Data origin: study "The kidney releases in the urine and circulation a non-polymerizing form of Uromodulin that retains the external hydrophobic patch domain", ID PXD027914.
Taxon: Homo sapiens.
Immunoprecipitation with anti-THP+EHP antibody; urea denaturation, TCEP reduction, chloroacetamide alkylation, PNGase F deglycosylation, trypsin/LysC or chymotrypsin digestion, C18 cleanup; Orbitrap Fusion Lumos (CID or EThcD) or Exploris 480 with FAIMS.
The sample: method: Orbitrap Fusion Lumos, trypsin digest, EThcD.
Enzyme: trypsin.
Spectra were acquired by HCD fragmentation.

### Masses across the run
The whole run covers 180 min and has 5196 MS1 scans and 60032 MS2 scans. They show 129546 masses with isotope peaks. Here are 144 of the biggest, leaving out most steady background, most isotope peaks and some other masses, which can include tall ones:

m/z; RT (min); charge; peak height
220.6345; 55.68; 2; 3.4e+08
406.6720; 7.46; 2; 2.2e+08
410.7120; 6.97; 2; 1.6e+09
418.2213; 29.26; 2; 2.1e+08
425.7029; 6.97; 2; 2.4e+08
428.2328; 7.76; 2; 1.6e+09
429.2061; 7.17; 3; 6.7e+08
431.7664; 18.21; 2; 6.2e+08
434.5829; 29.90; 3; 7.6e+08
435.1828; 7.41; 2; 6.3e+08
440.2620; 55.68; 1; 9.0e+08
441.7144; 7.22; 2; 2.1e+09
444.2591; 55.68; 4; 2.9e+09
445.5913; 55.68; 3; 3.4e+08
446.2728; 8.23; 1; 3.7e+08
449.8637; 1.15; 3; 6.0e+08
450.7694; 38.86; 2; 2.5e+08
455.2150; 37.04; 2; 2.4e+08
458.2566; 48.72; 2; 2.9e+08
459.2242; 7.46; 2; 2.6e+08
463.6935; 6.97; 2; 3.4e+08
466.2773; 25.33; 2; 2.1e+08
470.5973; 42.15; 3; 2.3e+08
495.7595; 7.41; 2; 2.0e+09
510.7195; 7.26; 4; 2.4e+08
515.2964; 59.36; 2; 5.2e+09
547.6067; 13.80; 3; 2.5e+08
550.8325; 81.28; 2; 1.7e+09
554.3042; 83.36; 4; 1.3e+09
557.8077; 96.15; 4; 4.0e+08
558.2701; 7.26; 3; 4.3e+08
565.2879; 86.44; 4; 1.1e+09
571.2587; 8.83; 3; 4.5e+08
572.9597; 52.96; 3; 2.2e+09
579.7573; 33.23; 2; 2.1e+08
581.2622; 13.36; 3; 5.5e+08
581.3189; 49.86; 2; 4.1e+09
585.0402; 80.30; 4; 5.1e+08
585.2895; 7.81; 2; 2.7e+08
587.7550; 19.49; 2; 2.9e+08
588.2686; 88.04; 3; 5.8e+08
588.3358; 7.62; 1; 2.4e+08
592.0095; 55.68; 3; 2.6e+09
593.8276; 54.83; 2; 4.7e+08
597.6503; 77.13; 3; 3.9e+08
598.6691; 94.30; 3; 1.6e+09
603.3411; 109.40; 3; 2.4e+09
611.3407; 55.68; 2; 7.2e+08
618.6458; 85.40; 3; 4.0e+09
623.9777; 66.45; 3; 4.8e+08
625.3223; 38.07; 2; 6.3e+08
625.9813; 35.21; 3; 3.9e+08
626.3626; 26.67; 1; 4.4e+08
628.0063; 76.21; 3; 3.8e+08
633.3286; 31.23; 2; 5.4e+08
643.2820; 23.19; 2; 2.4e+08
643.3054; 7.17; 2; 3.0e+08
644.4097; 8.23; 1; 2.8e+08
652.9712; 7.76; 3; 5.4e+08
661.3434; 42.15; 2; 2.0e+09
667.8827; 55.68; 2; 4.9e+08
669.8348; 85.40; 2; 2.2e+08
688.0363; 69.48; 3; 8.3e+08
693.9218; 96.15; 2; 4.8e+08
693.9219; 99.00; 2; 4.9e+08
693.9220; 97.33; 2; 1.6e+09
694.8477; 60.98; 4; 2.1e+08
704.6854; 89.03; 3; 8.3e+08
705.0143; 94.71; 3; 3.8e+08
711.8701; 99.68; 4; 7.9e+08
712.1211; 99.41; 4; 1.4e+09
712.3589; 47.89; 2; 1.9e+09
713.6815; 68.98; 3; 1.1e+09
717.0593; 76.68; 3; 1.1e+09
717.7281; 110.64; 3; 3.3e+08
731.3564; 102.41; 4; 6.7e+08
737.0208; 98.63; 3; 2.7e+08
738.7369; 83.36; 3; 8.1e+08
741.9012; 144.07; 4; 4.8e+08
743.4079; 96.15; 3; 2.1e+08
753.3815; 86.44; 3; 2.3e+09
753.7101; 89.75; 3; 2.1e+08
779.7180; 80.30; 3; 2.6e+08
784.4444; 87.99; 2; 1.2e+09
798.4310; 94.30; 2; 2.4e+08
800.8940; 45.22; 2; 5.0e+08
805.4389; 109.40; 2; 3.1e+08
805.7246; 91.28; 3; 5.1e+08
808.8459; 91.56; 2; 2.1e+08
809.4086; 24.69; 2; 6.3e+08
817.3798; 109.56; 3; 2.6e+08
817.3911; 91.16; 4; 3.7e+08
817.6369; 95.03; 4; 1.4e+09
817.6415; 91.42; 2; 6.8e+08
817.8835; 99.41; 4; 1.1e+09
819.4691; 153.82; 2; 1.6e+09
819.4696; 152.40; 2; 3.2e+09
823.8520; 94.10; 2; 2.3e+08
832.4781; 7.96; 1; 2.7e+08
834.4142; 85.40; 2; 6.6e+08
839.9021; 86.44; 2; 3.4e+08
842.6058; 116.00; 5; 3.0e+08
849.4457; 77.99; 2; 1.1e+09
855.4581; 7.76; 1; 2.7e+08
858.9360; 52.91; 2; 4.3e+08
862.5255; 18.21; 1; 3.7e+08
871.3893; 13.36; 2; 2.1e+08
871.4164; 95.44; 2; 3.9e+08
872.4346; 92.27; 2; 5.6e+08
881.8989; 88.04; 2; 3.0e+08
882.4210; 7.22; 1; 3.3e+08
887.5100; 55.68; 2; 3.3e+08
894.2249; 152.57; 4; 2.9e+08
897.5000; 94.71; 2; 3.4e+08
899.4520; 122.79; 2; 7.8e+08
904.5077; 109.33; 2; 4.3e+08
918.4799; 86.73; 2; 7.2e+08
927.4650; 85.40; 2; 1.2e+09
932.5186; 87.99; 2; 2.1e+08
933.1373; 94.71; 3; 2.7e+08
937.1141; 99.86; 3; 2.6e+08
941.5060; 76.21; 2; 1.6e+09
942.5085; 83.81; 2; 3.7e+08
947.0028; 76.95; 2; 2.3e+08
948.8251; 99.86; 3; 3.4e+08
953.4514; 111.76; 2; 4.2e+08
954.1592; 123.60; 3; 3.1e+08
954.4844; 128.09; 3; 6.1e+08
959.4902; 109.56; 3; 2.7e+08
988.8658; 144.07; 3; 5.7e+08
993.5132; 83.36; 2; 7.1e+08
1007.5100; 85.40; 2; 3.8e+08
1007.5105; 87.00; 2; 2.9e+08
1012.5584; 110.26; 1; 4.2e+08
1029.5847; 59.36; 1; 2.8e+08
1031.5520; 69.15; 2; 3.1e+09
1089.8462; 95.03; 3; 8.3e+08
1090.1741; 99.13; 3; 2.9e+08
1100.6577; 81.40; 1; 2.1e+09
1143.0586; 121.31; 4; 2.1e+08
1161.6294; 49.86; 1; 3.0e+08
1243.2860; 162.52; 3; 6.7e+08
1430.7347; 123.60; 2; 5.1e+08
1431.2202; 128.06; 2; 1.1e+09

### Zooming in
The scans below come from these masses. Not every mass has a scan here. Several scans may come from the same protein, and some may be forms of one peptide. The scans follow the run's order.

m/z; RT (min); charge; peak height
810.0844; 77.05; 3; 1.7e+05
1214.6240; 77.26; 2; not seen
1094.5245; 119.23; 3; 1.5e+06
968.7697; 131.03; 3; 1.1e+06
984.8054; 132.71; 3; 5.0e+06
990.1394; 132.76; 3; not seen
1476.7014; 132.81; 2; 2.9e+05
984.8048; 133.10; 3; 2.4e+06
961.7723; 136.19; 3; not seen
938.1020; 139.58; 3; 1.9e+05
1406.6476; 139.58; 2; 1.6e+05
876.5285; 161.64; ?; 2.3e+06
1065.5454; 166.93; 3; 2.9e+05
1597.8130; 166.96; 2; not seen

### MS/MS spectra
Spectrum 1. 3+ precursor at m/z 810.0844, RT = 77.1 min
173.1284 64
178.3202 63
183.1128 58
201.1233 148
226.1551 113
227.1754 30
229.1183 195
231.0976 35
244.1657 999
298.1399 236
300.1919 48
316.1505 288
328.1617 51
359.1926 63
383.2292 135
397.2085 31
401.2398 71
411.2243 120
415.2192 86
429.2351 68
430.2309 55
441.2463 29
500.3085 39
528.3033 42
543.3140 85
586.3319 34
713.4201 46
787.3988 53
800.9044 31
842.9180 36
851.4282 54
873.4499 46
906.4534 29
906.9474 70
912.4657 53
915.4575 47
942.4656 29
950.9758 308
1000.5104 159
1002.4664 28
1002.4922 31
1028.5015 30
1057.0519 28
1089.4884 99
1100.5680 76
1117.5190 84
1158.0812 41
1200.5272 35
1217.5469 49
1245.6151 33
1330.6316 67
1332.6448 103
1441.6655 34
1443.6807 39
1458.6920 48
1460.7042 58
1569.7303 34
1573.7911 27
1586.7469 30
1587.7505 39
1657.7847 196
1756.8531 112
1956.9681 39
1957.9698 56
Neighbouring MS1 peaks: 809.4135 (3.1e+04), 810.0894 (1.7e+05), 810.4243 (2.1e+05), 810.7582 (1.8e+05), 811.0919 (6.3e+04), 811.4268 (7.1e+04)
Match: LDSLVAQQLQSKN[+0.9840]EC[+57.0215]GILADPK
Assignment confidence: very strong, 99%
Lower-ranked matches: n/a
Explained peaks: 244.1657 = y2 | 359.1926 = y3 | 430.2309 = y4 | 543.3140 = y5 | 713.4201 = y7 | 873.4499 = y8 | 1002.4922 = y9 | 1117.5190 = y10 | 1245.6151 = y11 | 1332.6448 = y12 | 1460.7042 = y13 | 1573.7911 = y14 | 787.3988 = y14²⁺ | 851.4282 = y15²⁺ | 915.4575 = y16²⁺ | 950.9758 = y17²⁺ | 1000.5104 = y18²⁺ | 1057.0519 = y19²⁺ | 1100.5680 = y20²⁺ | 1158.0812 = y21²⁺ | 229.1183 = b2 | 316.1505 = b3 | 429.2351 = b4 | 528.3033 = b5 | 226.1551 = y2-H2O | 1443.6807 = y13-NH3 | 842.9180 = y15-NH3²⁺ | 906.4534 = y16-H2O²⁺ | 906.9474 = y16-NH3²⁺ | 942.4656 = y17-NH3²⁺ | 298.1399 = b3-H2O | 411.2243 = b4-H2O | 201.1233 = a2 | 401.2398 = a4 | 500.3085 = a5 | 227.1754 = internal IL | 300.1919 = internal SLV | 328.1617 = internal AQQ | 397.2085 = internal LADP | 415.2192 = internal DSLV | 441.2463 = internal AQQL

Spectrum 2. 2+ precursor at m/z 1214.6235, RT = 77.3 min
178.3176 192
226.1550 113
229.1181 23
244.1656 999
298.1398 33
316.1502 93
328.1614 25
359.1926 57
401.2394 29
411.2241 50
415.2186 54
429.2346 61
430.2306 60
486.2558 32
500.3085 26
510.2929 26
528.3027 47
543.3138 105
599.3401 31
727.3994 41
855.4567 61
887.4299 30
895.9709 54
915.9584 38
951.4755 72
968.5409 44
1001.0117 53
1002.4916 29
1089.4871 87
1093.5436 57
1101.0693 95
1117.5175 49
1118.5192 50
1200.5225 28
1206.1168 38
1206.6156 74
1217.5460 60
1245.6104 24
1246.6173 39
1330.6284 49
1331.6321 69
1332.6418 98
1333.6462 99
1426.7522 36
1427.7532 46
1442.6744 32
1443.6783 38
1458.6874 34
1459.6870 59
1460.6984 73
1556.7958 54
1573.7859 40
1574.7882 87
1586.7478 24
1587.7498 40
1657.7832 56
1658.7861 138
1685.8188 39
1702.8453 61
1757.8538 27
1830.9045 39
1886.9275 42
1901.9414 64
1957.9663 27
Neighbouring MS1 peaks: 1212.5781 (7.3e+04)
Same neutral mass as scan 1, at another charge and at about the same time. Recurring here: scan 1's y4, y5, y9, y10, y11, y12, y13 and y14.
Match: LDSLVAQQLQSKN[+0.9840]EC[+57.0215]GILADPK
Assignment confidence: very strong, 99%
Lower-ranked matches: n/a
Explained peaks: 244.1656 = y2 | 359.1926 = y3 | 430.2306 = y4 | 543.3138 = y5 | 1002.4916 = y9 | 1117.5175 = y10 | 1245.6104 = y11 | 1332.6418 = y12 | 1460.6984 = y13 | 1573.7859 = y14 | 229.1181 = b2 | 316.1502 = b3 | 429.2346 = b4 | 528.3027 = b5 | 599.3401 = b6 | 727.3994 = b7 | 855.4567 = b8 | 968.5409 = b9 | 1426.7522 = b13 | 226.1550 = y2-H2O | 1443.6783 = y13-NH3 | 298.1398 = b3-H2O | 411.2241 = b4-H2O | 510.2929 = b5-H2O | 401.2394 = a4 | 500.3085 = a5 | 1206.1168 = p-NH3²⁺ | 328.1614 = internal AQQ | 415.2186 = internal DSLV | 1118.5192 = y10 M+1 | 1206.6156 = p-NH3²⁺ M+1 | 1333.6462 = y12 M+1 | 1427.7532 = b13 M+1

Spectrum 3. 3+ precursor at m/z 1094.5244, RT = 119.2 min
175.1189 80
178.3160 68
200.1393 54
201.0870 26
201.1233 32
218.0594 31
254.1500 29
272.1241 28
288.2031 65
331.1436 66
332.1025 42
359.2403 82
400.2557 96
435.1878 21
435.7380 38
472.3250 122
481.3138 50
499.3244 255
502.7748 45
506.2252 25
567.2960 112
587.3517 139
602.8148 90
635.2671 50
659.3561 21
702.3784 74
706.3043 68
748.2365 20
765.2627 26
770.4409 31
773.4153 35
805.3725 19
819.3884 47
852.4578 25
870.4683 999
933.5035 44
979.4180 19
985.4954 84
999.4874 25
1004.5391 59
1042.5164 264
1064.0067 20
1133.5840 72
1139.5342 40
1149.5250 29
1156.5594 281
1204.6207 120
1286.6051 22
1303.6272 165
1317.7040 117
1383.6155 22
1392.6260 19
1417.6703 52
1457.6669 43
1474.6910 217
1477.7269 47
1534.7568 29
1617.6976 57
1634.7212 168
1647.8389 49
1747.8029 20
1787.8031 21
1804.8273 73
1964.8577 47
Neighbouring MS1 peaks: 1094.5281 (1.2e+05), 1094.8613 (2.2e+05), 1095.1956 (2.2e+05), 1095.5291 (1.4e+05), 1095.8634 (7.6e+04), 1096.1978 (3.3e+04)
Match: VTAKVPSSYAEALC[+57.0215]GLC[+57.0215]GNFNGDPADDLALR
Assignment confidence: very strong, 99%
Lower-ranked matches: n/a
Explained peaks: 175.1189 = y1 | 288.2031 = y2 | 359.2403 = y3 | 472.3250 = y4 | 587.3517 = y5 | 702.3784 = y6 | 773.4153 = y7 | 870.4683 = y8 | 435.7380 = y8²⁺ | 985.4954 = y9 | 1042.5164 = y10 | 1156.5594 = y11 | 1303.6272 = y12 | 1417.6703 = y13 | 1474.6910 = y14 | 1634.7212 = y15 | 1747.8029 = y16 | 1804.8273 = y17 | 1964.8577 = y18 | 201.1233 = b2 | 400.2557 = b4 | 499.3244 = b5 | 770.4409 = b8 | 933.5035 = b9 | 1004.5391 = b10 | 502.7748 = b10²⁺ | 1133.5840 = b11 | 567.2960 = b11²⁺ | 1204.6207 = b12 | 602.8148 = b12²⁺ | 1317.7040 = b13 | 659.3561 = b13²⁺ | 1477.7269 = b14 | 1534.7568 = b15 | 1647.8389 = b16 | 852.4578 = y8-H2O | 1286.6051 = y12-NH3 | 1457.6669 = y14-NH3 | 1617.6976 = y15-NH3 | 1787.8031 = y17-NH3 | 1383.6155 = y26-NH3²⁺ | 254.1500 = b3-H2O | 481.3138 = b5-H2O | 200.1393 = internal AK | 201.0870 = internal AE | 218.0594 = internal C[+57.0215]G | 272.1241 = internal PSS | 331.1436 = internal LC[+57.0215]G | 332.1025 = internal C[+57.0215]GN | 435.1878 = internal PSSY | 506.2252 = internal PSSYA | 635.2671 = internal PSSYAE

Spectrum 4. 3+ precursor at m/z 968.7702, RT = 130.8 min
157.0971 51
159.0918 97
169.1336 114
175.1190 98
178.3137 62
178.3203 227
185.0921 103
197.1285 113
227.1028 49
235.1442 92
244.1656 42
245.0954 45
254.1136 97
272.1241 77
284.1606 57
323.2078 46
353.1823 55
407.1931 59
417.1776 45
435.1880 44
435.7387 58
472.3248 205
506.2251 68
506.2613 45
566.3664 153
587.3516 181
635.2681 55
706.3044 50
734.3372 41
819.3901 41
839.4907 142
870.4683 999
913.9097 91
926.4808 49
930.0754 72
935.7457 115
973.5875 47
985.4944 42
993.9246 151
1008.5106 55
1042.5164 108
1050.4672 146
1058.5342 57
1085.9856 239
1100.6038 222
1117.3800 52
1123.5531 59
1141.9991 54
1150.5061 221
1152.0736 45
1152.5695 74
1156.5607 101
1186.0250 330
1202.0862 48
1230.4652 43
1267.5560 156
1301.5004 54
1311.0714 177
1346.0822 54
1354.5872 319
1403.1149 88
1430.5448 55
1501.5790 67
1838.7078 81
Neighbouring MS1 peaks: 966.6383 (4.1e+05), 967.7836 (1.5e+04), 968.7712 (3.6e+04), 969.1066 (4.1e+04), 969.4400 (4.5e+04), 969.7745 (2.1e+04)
Match: not identified

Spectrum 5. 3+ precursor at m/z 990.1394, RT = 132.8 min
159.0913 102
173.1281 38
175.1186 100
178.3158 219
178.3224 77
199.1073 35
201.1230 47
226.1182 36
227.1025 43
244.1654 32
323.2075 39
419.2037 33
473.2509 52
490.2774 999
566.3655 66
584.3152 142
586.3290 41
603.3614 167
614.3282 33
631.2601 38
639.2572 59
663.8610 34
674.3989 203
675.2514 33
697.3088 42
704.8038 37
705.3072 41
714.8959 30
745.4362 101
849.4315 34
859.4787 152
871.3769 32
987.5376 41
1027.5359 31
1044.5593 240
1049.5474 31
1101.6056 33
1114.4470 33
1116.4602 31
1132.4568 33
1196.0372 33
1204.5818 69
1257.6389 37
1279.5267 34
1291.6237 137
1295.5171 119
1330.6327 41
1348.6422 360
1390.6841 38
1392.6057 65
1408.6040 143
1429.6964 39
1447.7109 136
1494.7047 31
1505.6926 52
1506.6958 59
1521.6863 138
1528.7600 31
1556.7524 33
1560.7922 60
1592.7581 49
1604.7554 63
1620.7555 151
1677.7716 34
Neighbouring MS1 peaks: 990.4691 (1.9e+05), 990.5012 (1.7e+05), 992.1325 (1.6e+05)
Match: RFDFM[+15.9949]GTC[+57.0215]TYLLVGSC[+57.0215]GQNAALPAFR
Assignment confidence: very strong, 99%
Lower-ranked matches: n/a
Explained peaks: 175.1186 = y1 | 490.2774 = y4 | 603.3614 = y5 | 674.3989 = y6 | 745.4362 = y7 | 859.4787 = y8 | 987.5376 = y9 | 1044.5593 = y10 | 1204.5818 = y11 | 1291.6237 = y12 | 1348.6422 = y13 | 1447.7109 = y14 | 1560.7922 = y15 | 419.2037 = b3 | 871.3769 = b7 | 1132.4568 = b9 | 1295.5171 = b10 | 1408.6040 = b11 | 704.8038 = b11²⁺ | 1521.6863 = b12 | 1620.7555 = b13 | 1677.7716 = b14 | 473.2509 = y4-NH3 | 586.3290 = y5-NH3 | 1027.5359 = y10-NH3 | 1330.6327 = y13-H2O | 1429.6964 = y14-H2O | 1114.4470 = b9-H2O | 639.2572 = b10-H2O²⁺ | 1556.7524 = b13-CH4SO | 1592.7581 = a13 | 705.3072 = b11²⁺ M+1

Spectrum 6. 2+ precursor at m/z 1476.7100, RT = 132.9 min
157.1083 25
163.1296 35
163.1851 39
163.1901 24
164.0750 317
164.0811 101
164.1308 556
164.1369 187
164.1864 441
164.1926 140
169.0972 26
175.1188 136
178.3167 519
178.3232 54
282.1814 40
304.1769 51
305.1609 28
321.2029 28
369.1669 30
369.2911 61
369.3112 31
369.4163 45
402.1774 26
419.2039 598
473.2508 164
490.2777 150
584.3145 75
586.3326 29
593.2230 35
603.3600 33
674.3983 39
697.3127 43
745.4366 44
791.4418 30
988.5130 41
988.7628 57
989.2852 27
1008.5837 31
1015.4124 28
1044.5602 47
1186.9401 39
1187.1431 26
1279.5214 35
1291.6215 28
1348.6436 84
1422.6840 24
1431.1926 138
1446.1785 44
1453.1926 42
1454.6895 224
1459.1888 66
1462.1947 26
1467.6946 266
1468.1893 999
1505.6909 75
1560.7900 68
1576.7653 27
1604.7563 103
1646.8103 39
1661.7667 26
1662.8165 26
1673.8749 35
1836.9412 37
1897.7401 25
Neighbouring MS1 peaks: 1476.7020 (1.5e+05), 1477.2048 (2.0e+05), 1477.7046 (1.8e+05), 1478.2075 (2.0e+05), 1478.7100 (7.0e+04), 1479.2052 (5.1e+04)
Relative to scan 5, the neutral mass is about 15.99 Da lighter. The peaks in common include scan 5's y4, y5, y6, y7, y10, y12, y13 and y15. Moved by the same mass: that scan's b10 to 1279.5214, b12 to 1505.6909, b13 to 1604.7563, b14 to 1661.7667.
Match: RFDFMGTC[+57.0215]TYLLVGSC[+57.0215]GQNAALPAFR
Assignment confidence: very strong, 99%
Lower-ranked matches: n/a
Explained peaks: 175.1188 = y1 | 490.2777 = y4 | 603.3600 = y5 | 674.3983 = y6 | 745.4366 = y7 | 1044.5602 = y10 | 1291.6215 = y12 | 1348.6436 = y13 | 1560.7900 = y15 | 1673.8749 = y16 | 1836.9412 = y17 | 304.1769 = b2 | 419.2039 = b3 | 697.3127 = b5 | 1015.4124 = b8 | 1279.5214 = b10 | 1505.6909 = b12 | 1604.7563 = b13 | 1661.7667 = b14 | 157.1083 = y1-H2O | 305.1609 = y2-NH3 | 473.2508 = y4-NH3 | 586.3326 = y5-NH3 | 402.1774 = b3-NH3 | 1576.7653 = a13 | 1467.6946 = p-H2O²⁺ | 1468.1893 = p-NH3²⁺ | 169.0972 = internal PA | 282.1814 = internal ALP

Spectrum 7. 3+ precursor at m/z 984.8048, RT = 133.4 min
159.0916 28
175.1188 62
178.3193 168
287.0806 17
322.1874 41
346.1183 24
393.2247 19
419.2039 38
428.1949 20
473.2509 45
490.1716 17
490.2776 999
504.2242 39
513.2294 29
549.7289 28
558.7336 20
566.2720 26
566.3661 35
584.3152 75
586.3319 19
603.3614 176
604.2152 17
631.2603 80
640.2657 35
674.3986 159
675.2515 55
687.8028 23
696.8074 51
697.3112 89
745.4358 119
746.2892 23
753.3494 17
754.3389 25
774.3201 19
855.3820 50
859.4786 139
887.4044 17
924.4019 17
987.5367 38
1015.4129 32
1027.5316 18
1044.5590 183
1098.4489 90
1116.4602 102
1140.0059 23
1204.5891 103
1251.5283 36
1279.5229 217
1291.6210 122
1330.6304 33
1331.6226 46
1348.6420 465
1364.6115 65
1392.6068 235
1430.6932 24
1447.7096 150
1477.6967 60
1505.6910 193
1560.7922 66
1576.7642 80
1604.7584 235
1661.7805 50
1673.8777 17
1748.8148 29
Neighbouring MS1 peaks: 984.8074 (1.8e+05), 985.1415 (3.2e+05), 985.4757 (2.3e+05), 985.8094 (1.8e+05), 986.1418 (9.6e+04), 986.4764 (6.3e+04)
Same neutral mass as scan 6, at another charge and at about the same time. The peaks in common include scan 6's y5, y6, y7, y10, y12, y13, y15 and y16.
Match: RFDFMGTC[+57.0215]TYLLVGSC[+57.0215]GQNAALPAFR
Assignment confidence: very strong, 99%
Lower-ranked matches: n/a
Explained peaks: 175.1188 = y1 | 322.1874 = y2 | 393.2247 = y3 | 490.2776 = y4 | 603.3614 = y5 | 674.3986 = y6 | 745.4358 = y7 | 859.4786 = y8 | 987.5367 = y9 | 1044.5590 = y10 | 1204.5891 = y11 | 1291.6210 = y12 | 1348.6420 = y13 | 1447.7096 = y14 | 1560.7922 = y15 | 1673.8777 = y16 | 419.2039 = b3 | 566.2720 = b4 | 697.3112 = b5 | 754.3389 = b6 | 855.3820 = b7 | 428.1949 = b7²⁺ | 1015.4129 = b8 | 1116.4602 = b9 | 558.7336 = b9²⁺ | 1279.5229 = b10 | 640.2657 = b10²⁺ | 1392.6068 = b11 | 696.8074 = b11²⁺ | 1505.6910 = b12 | 753.3494 = b12²⁺ | 1604.7584 = b13 | 1661.7805 = b14 | 1748.8148 = b15 | 1140.0059 = b20²⁺ | 473.2509 = y4-NH3 | 586.3319 = y5-NH3 | 1027.5316 = y10-NH3 | 1330.6304 = y13-H2O | 1331.6226 = y13-NH3 | 1430.6932 = y14-NH3 | 1098.4489 = b9-H2O | 549.7289 = b9-H2O²⁺ | 631.2603 = b10-H2O²⁺ | 687.8028 = b11-H2O²⁺ | 1251.5283 = a10 | 1364.6115 = a11 | 1477.6967 = a12 | 1576.7642 = a13 | 346.1183 = internal C[+57.0215]GQ

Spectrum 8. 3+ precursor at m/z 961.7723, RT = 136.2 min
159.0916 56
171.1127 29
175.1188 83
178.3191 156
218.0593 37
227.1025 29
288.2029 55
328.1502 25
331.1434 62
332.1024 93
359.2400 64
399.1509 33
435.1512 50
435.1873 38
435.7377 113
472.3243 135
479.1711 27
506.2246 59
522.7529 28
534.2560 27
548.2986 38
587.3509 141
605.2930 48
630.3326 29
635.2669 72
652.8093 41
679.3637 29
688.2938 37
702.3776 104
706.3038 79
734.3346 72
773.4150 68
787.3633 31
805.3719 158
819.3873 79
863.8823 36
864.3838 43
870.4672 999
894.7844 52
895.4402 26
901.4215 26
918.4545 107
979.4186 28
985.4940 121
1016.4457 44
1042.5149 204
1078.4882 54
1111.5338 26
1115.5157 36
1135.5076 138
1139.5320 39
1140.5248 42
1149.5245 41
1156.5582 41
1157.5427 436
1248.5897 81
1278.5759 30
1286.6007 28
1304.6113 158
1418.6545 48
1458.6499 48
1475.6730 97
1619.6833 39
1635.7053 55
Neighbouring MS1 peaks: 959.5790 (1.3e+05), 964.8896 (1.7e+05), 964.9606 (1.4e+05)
Compared with scan 3, this peptide measures about 398.26 Da lighter. Shared peaks include that scan's y4, y5, y6, y7, y8, y8²⁺, y9 and y10.
Match: VPSSYAEALC[+57.0215]GLC[+57.0215]GNFN[+0.9840]GDPADDLALR
Assignment confidence: very strong, 99%
Lower-ranked matches: n/a
Explained peaks: 175.1188 = y1 | 288.2029 = y2 | 359.2400 = y3 | 472.3243 = y4 | 587.3509 = y5 | 702.3776 = y6 | 773.4150 = y7 | 870.4672 = y8 | 435.7377 = y8²⁺ | 985.4940 = y9 | 1042.5149 = y10 | 1157.5427 = y11 | 1304.6113 = y12 | 652.8093 = y12²⁺ | 1418.6545 = y13 | 1475.6730 = y14 | 1635.7053 = y15 | 534.2560 = b5 | 605.2930 = b6 | 734.3346 = b7 | 805.3719 = b8 | 918.4545 = b9 | 1078.4882 = b10 | 1135.5076 = b11 | 1248.5897 = b12 | 1139.5320 = y11-H2O | 1140.5248 = y11-NH3 | 1286.6007 = y12-H2O | 1458.6499 = y14-NH3 | 787.3633 = b8-H2O | 171.1127 = internal GL | 218.0593 = internal C[+57.0215]G | 331.1434 = internal LC[+57.0215]G | 332.1024 = internal C[+57.0215]GN | 399.1509 = internal DPAD | 435.1512 = internal FN[+0.9840]GD | 435.1873 = internal PSSY | 479.1711 = internal C[+57.0215]GNF | 506.2246 = internal PSSYA | 635.2669 = internal PSSYAE

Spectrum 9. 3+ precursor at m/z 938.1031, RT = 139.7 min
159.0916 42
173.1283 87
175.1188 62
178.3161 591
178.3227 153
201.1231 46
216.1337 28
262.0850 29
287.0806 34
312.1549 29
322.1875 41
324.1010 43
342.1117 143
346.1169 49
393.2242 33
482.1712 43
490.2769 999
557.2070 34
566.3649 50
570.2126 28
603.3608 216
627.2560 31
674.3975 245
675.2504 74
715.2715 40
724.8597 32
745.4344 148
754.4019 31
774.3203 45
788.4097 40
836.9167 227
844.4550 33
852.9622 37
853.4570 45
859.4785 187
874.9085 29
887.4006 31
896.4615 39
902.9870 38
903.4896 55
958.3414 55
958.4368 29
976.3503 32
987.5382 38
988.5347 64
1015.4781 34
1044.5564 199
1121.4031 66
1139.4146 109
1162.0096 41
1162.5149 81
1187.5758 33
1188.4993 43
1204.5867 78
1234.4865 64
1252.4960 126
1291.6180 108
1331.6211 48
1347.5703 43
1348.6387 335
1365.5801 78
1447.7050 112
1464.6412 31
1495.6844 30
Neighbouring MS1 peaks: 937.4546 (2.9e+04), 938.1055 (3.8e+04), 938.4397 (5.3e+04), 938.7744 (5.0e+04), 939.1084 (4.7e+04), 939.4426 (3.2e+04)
Compared with scan 5, this peptide measures about 156.11 Da lighter. The peaks in common include scan 5's y7, y8, y9, y10, y11, y12, y13 and y14. Shifted by that mass: that scan's b7 to 715.2715 (b6 here), b9 to 976.3503 (b8 here), b10 to 1139.4146 (b9 here), b11 to 1252.4960 (b10 here), b12 to 1365.5801 (b11 here).
Match: FDFM[+15.9949]GTC[+57.0215]TYLLVGSC[+57.0215]GQNAALPAFR
Assignment confidence: very strong, 99%
Lower-ranked matches: n/a
Explained peaks: 175.1188 = y1 | 322.1875 = y2 | 393.2242 = y3 | 490.2769 = y4 | 603.3608 = y5 | 674.3975 = y6 | 745.4344 = y7 | 859.4785 = y8 | 987.5382 = y9 | 1044.5564 = y10 | 1204.5867 = y11 | 1291.6180 = y12 | 1348.6387 = y13 | 1447.7050 = y14 | 557.2070 = b4 | 715.2715 = b6 | 976.3503 = b8 | 1139.4146 = b9 | 1252.4960 = b10 | 1365.5801 = b11 | 1464.6412 = b12 | 1331.6211 = y13-NH3 | 958.3414 = b8-H2O | 1121.4031 = b9-H2O | 1188.4993 = b10-CH4SO | 1234.4865 = b10-H2O | 1347.5703 = b11-H2O | 262.0850 = internal TC[+57.0215] | 346.1169 = internal C[+57.0215]GQ

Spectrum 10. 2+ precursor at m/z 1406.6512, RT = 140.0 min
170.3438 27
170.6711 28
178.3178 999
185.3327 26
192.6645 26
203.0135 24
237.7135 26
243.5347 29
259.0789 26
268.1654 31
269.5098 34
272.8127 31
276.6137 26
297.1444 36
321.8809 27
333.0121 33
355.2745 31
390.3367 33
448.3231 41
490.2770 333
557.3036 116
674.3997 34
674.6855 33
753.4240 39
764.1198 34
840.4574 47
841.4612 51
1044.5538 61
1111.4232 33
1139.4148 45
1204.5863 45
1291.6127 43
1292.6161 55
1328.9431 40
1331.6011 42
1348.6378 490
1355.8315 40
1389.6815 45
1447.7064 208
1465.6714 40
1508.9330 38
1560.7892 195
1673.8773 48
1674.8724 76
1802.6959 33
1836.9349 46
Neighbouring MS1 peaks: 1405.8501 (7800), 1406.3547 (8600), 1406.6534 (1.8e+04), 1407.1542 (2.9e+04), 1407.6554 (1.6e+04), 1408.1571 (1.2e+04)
Same neutral mass as scan 9, in a different charge state and at about the same time. Recurring here: that scan's b9, y4, y6, y10, y11, y12, y13 and y14.
Match: FDFM[+15.9949]GTC[+57.0215]TYLLVGSC[+57.0215]GQNAALPAFR
Assignment confidence: strong, 90%
Lower-ranked matches: n/a
Explained peaks: 490.2770 = y4 | 674.3997 = y6 | 1044.5538 = y10 | 1204.5863 = y11 | 1291.6127 = y12 | 1348.6378 = y13 | 1447.7064 = y14 | 1560.7892 = y15 | 1673.8773 = y16 | 1836.9349 = y17 | 1139.4148 = b9 | 1331.6011 = y13-NH3 | 1111.4232 = a9 | 1292.6161 = y12 M+1 | 1674.8724 = y16 M+1

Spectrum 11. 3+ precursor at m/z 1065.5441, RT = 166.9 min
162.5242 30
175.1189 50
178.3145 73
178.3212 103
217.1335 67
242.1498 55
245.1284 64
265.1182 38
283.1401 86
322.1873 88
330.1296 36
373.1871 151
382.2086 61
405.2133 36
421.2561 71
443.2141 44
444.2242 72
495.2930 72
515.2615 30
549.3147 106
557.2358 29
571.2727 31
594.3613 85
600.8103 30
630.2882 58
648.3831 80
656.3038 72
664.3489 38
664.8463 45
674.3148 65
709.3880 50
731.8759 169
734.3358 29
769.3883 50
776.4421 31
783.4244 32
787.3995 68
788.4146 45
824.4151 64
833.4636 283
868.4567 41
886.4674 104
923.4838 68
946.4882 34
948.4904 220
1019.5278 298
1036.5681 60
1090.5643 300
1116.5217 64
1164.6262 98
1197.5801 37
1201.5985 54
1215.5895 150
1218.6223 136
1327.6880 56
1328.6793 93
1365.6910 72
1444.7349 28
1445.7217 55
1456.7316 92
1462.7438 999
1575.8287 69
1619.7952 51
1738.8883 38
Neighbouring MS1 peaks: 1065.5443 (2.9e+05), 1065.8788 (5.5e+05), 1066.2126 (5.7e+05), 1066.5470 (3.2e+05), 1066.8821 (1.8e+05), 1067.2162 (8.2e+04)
Match: EYPGQVLVDDVLQYLPFQAADGQVQVFR
Assignment confidence: very strong, 99%
Lower-ranked matches: n/a
Explained peaks: 175.1189 = y1 | 322.1873 = y2 | 421.2561 = y3 | 549.3147 = y4 | 648.3831 = y5 | 776.4421 = y6 | 833.4636 = y7 | 948.4904 = y8 | 1019.5278 = y9 | 1090.5643 = y10 | 1218.6223 = y11 | 1365.6910 = y12 | 1462.7438 = y13 | 731.8759 = y13²⁺ | 1575.8287 = y14 | 788.4146 = y14²⁺ | 1738.8883 = y15 | 674.3148 = b6 | 787.3995 = b7 | 886.4674 = b8 | 1116.5217 = b10 | 1215.5895 = b11 | 1328.6793 = b12 | 1456.7316 = b13 | 1619.7952 = b14 | 1201.5985 = y11-NH3 | 600.8103 = y11-H2O²⁺ | 1444.7349 = y13-H2O | 1445.7217 = y13-NH3 | 557.2358 = b5-H2O | 656.3038 = b6-H2O | 769.3883 = b7-H2O | 868.4567 = b8-H2O | 1197.5801 = b11-H2O | 265.1182 = a2 | 217.1335 = internal PF-CO | 242.1498 = internal LQ | 245.1284 = internal PF | 283.1401 = internal PGQ | 330.1296 = internal VDD | 373.1871 = internal PFQ | 382.2086 = internal PGQV | 405.2133 = internal LQY | 443.2141 = internal LVDD | 444.2242 = internal PFQA | 495.2930 = internal PGQVL | 515.2615 = internal PFQAA | 594.3613 = internal PGQVLV | 630.2882 = internal PFQAAD

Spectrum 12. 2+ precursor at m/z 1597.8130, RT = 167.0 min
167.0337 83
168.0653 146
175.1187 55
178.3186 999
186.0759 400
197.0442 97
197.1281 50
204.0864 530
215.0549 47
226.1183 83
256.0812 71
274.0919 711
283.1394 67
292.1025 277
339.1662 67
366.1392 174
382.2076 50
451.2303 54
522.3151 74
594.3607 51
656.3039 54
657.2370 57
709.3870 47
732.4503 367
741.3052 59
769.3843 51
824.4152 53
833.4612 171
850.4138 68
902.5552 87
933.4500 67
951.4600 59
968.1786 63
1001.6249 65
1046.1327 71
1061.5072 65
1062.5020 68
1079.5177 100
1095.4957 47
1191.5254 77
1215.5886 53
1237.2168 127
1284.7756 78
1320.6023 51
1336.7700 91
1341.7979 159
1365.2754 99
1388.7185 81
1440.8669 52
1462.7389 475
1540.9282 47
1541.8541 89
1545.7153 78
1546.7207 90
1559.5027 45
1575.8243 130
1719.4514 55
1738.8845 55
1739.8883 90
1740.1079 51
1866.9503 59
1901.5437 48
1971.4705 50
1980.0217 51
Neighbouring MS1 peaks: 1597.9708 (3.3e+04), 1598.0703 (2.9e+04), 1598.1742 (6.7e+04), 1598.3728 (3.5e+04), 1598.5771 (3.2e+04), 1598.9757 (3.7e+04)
The same neutral mass as scan 11, in a different charge state and at about the same time. The peaks in common include that scan's b11, y1, y7, y13, y14 and y15.
Match: EYPGQVLVDDVLQYLPFQAADGQVQVFR
Assignment confidence: strong, 90%
Lower-ranked matches: n/a
Explained peaks: 175.1187 = y1 | 833.4612 = y7 | 1462.7389 = y13 | 1575.8243 = y14 | 1738.8845 = y15 | 1866.9503 = y16 | 1980.0217 = y17 | 1215.5886 = b11 | 656.3039 = b6-H2O | 769.3843 = b7-H2O | 1739.8883 = y15 M+1

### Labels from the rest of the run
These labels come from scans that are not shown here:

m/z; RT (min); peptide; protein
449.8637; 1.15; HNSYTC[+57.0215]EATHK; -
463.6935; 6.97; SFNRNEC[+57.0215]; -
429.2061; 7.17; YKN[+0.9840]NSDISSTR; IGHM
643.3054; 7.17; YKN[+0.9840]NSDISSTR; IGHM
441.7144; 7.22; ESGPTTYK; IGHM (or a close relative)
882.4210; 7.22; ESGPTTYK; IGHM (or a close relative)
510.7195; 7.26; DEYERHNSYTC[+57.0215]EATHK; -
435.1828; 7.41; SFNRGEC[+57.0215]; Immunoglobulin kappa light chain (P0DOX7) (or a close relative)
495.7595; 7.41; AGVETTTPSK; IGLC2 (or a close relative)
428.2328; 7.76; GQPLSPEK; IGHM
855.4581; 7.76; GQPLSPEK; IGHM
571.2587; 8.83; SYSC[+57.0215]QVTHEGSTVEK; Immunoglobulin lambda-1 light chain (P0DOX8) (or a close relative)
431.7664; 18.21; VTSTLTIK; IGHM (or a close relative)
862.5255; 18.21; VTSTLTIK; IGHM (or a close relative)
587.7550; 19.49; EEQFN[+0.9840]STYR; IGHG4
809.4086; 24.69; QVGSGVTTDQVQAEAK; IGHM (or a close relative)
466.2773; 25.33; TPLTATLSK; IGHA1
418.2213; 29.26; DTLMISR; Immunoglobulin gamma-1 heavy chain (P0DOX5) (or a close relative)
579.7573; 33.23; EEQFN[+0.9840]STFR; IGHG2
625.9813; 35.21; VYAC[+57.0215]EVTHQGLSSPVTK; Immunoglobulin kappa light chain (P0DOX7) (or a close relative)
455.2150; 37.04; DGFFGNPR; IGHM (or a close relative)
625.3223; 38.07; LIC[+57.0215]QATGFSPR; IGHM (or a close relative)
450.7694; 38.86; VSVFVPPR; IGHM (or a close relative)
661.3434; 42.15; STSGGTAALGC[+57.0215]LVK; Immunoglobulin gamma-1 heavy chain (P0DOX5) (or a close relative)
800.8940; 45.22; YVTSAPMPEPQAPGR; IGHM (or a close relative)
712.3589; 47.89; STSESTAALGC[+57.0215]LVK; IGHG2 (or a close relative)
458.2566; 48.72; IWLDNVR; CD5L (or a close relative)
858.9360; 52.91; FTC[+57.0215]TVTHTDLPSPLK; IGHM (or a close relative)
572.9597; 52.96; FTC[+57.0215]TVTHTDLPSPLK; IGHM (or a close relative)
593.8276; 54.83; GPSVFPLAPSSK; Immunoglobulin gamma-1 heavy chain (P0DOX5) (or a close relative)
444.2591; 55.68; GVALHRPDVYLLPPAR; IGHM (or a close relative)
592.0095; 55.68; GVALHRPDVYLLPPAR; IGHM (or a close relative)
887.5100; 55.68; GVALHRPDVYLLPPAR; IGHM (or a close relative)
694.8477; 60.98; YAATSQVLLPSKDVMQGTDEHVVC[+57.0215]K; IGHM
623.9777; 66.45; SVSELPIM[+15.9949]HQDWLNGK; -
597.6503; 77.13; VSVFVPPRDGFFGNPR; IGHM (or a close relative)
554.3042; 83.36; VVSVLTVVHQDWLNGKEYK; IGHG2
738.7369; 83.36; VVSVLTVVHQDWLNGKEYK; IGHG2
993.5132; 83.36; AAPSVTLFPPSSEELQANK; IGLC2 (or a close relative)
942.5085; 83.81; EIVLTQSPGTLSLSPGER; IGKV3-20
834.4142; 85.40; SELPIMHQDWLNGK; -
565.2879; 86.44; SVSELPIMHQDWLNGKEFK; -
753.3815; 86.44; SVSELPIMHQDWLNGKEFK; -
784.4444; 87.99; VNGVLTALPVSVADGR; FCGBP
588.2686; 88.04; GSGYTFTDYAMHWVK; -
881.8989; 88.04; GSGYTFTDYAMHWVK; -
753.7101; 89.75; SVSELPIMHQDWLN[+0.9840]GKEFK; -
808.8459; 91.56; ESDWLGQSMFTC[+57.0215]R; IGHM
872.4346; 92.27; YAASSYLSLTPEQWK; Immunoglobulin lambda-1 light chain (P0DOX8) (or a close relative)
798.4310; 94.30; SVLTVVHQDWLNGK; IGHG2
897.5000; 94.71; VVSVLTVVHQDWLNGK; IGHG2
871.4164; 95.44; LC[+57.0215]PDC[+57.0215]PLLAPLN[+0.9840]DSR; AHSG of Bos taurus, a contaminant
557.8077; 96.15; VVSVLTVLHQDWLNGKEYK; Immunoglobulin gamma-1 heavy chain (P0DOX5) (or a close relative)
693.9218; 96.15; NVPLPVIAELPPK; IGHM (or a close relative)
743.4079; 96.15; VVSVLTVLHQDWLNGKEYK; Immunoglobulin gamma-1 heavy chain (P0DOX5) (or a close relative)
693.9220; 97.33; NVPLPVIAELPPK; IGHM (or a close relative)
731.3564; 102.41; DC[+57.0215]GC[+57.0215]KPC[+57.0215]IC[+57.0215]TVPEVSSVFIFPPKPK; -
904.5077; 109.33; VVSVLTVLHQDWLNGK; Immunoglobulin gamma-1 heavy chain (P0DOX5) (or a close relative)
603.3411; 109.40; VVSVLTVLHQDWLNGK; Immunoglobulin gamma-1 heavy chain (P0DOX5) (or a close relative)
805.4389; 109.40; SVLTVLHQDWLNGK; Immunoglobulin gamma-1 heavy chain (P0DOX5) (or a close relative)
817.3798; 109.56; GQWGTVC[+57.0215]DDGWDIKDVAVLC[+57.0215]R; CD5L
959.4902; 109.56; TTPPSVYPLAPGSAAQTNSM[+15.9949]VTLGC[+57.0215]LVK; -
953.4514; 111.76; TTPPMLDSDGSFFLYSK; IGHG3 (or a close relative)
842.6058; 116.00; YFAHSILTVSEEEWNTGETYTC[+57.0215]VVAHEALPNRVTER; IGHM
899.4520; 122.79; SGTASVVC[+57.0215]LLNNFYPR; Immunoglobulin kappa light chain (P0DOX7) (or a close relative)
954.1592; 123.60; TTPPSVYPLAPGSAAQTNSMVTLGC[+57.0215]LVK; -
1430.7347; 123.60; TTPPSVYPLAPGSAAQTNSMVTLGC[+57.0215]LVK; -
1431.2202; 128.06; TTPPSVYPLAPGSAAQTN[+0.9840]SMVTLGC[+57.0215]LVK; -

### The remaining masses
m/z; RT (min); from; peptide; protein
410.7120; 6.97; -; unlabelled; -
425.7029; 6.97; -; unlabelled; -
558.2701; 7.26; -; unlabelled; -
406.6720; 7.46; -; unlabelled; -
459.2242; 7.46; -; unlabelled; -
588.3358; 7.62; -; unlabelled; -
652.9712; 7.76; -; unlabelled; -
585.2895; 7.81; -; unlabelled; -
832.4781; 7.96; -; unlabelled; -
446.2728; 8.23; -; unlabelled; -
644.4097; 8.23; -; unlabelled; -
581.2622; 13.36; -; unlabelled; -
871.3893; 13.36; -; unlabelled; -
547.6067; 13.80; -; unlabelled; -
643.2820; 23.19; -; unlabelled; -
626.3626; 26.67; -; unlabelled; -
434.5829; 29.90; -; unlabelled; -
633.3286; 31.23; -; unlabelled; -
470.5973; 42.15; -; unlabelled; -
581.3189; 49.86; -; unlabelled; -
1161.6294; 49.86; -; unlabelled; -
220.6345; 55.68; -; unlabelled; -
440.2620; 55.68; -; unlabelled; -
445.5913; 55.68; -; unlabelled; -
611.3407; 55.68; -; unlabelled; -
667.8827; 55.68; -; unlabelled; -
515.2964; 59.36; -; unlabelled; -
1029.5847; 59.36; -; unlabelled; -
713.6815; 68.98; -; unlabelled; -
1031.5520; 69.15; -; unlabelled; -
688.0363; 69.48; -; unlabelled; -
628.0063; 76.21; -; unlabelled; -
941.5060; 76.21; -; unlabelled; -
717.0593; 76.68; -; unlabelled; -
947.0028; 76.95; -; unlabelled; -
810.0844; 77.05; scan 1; LDSLVAQQLQSKN[+0.9840]EC[+57.0215]GILADPK; FCGBP
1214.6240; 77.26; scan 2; LDSLVAQQLQSKN[+0.9840]EC[+57.0215]GILADPK; FCGBP
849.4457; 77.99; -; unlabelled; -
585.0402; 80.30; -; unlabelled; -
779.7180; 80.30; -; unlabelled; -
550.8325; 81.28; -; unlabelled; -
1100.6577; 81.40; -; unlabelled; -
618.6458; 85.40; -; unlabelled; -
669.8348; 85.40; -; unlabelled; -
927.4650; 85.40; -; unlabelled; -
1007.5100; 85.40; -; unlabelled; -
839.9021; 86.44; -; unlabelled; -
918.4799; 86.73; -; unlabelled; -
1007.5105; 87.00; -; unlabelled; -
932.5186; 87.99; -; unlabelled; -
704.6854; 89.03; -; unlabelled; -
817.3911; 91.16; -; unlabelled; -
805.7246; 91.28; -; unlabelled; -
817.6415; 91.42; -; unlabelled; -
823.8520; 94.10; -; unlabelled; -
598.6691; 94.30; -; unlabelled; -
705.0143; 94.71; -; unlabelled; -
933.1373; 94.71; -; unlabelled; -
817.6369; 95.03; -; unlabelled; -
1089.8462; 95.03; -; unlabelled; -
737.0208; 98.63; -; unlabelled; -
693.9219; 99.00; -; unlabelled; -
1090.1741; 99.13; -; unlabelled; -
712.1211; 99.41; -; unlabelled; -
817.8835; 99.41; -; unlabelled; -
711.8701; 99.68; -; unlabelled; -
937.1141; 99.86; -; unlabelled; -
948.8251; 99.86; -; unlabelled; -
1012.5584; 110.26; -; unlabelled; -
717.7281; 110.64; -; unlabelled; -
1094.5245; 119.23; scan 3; VTAKVPSSYAEALC[+57.0215]GLC[+57.0215]GNFNGDPADDLALR; FCGBP
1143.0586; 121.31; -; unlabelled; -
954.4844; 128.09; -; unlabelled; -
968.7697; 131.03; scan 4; unlabelled; -
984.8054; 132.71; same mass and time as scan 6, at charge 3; RFDFMGTC[+57.0215]TYLLVGSC[+57.0215]GQNAALPAFR; FCGBP
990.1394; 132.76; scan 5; RFDFM[+15.9949]GTC[+57.0215]TYLLVGSC[+57.0215]GQNAALPAFR; FCGBP
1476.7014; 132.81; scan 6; RFDFMGTC[+57.0215]TYLLVGSC[+57.0215]GQNAALPAFR; FCGBP
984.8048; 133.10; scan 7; RFDFMGTC[+57.0215]TYLLVGSC[+57.0215]GQNAALPAFR; FCGBP
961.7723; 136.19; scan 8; VPSSYAEALC[+57.0215]GLC[+57.0215]GNFN[+0.9840]GDPADDLALR; FCGBP
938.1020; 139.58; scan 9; FDFM[+15.9949]GTC[+57.0215]TYLLVGSC[+57.0215]GQNAALPAFR; FCGBP
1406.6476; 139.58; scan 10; FDFM[+15.9949]GTC[+57.0215]TYLLVGSC[+57.0215]GQNAALPAFR; FCGBP
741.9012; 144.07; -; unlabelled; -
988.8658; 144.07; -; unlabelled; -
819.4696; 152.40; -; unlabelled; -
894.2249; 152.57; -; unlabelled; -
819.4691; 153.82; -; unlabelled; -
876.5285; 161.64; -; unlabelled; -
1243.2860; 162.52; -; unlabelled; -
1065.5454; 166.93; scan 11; EYPGQVLVDDVLQYLPFQAADGQVQVFR; FCGBP
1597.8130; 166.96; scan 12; EYPGQVLVDDVLQYLPFQAADGQVQVFR; FCGBP

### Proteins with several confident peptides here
- Scans 1, 2, 3, 5, 6, 7, 8, 9, 10, 11 and 12: 6 peptides of IgGFc-binding protein (FCGBP, Q9Y6R7). These scans cover residues 879-904, 937-964, 987-1017 and 1051-1072 of its 5405 residues.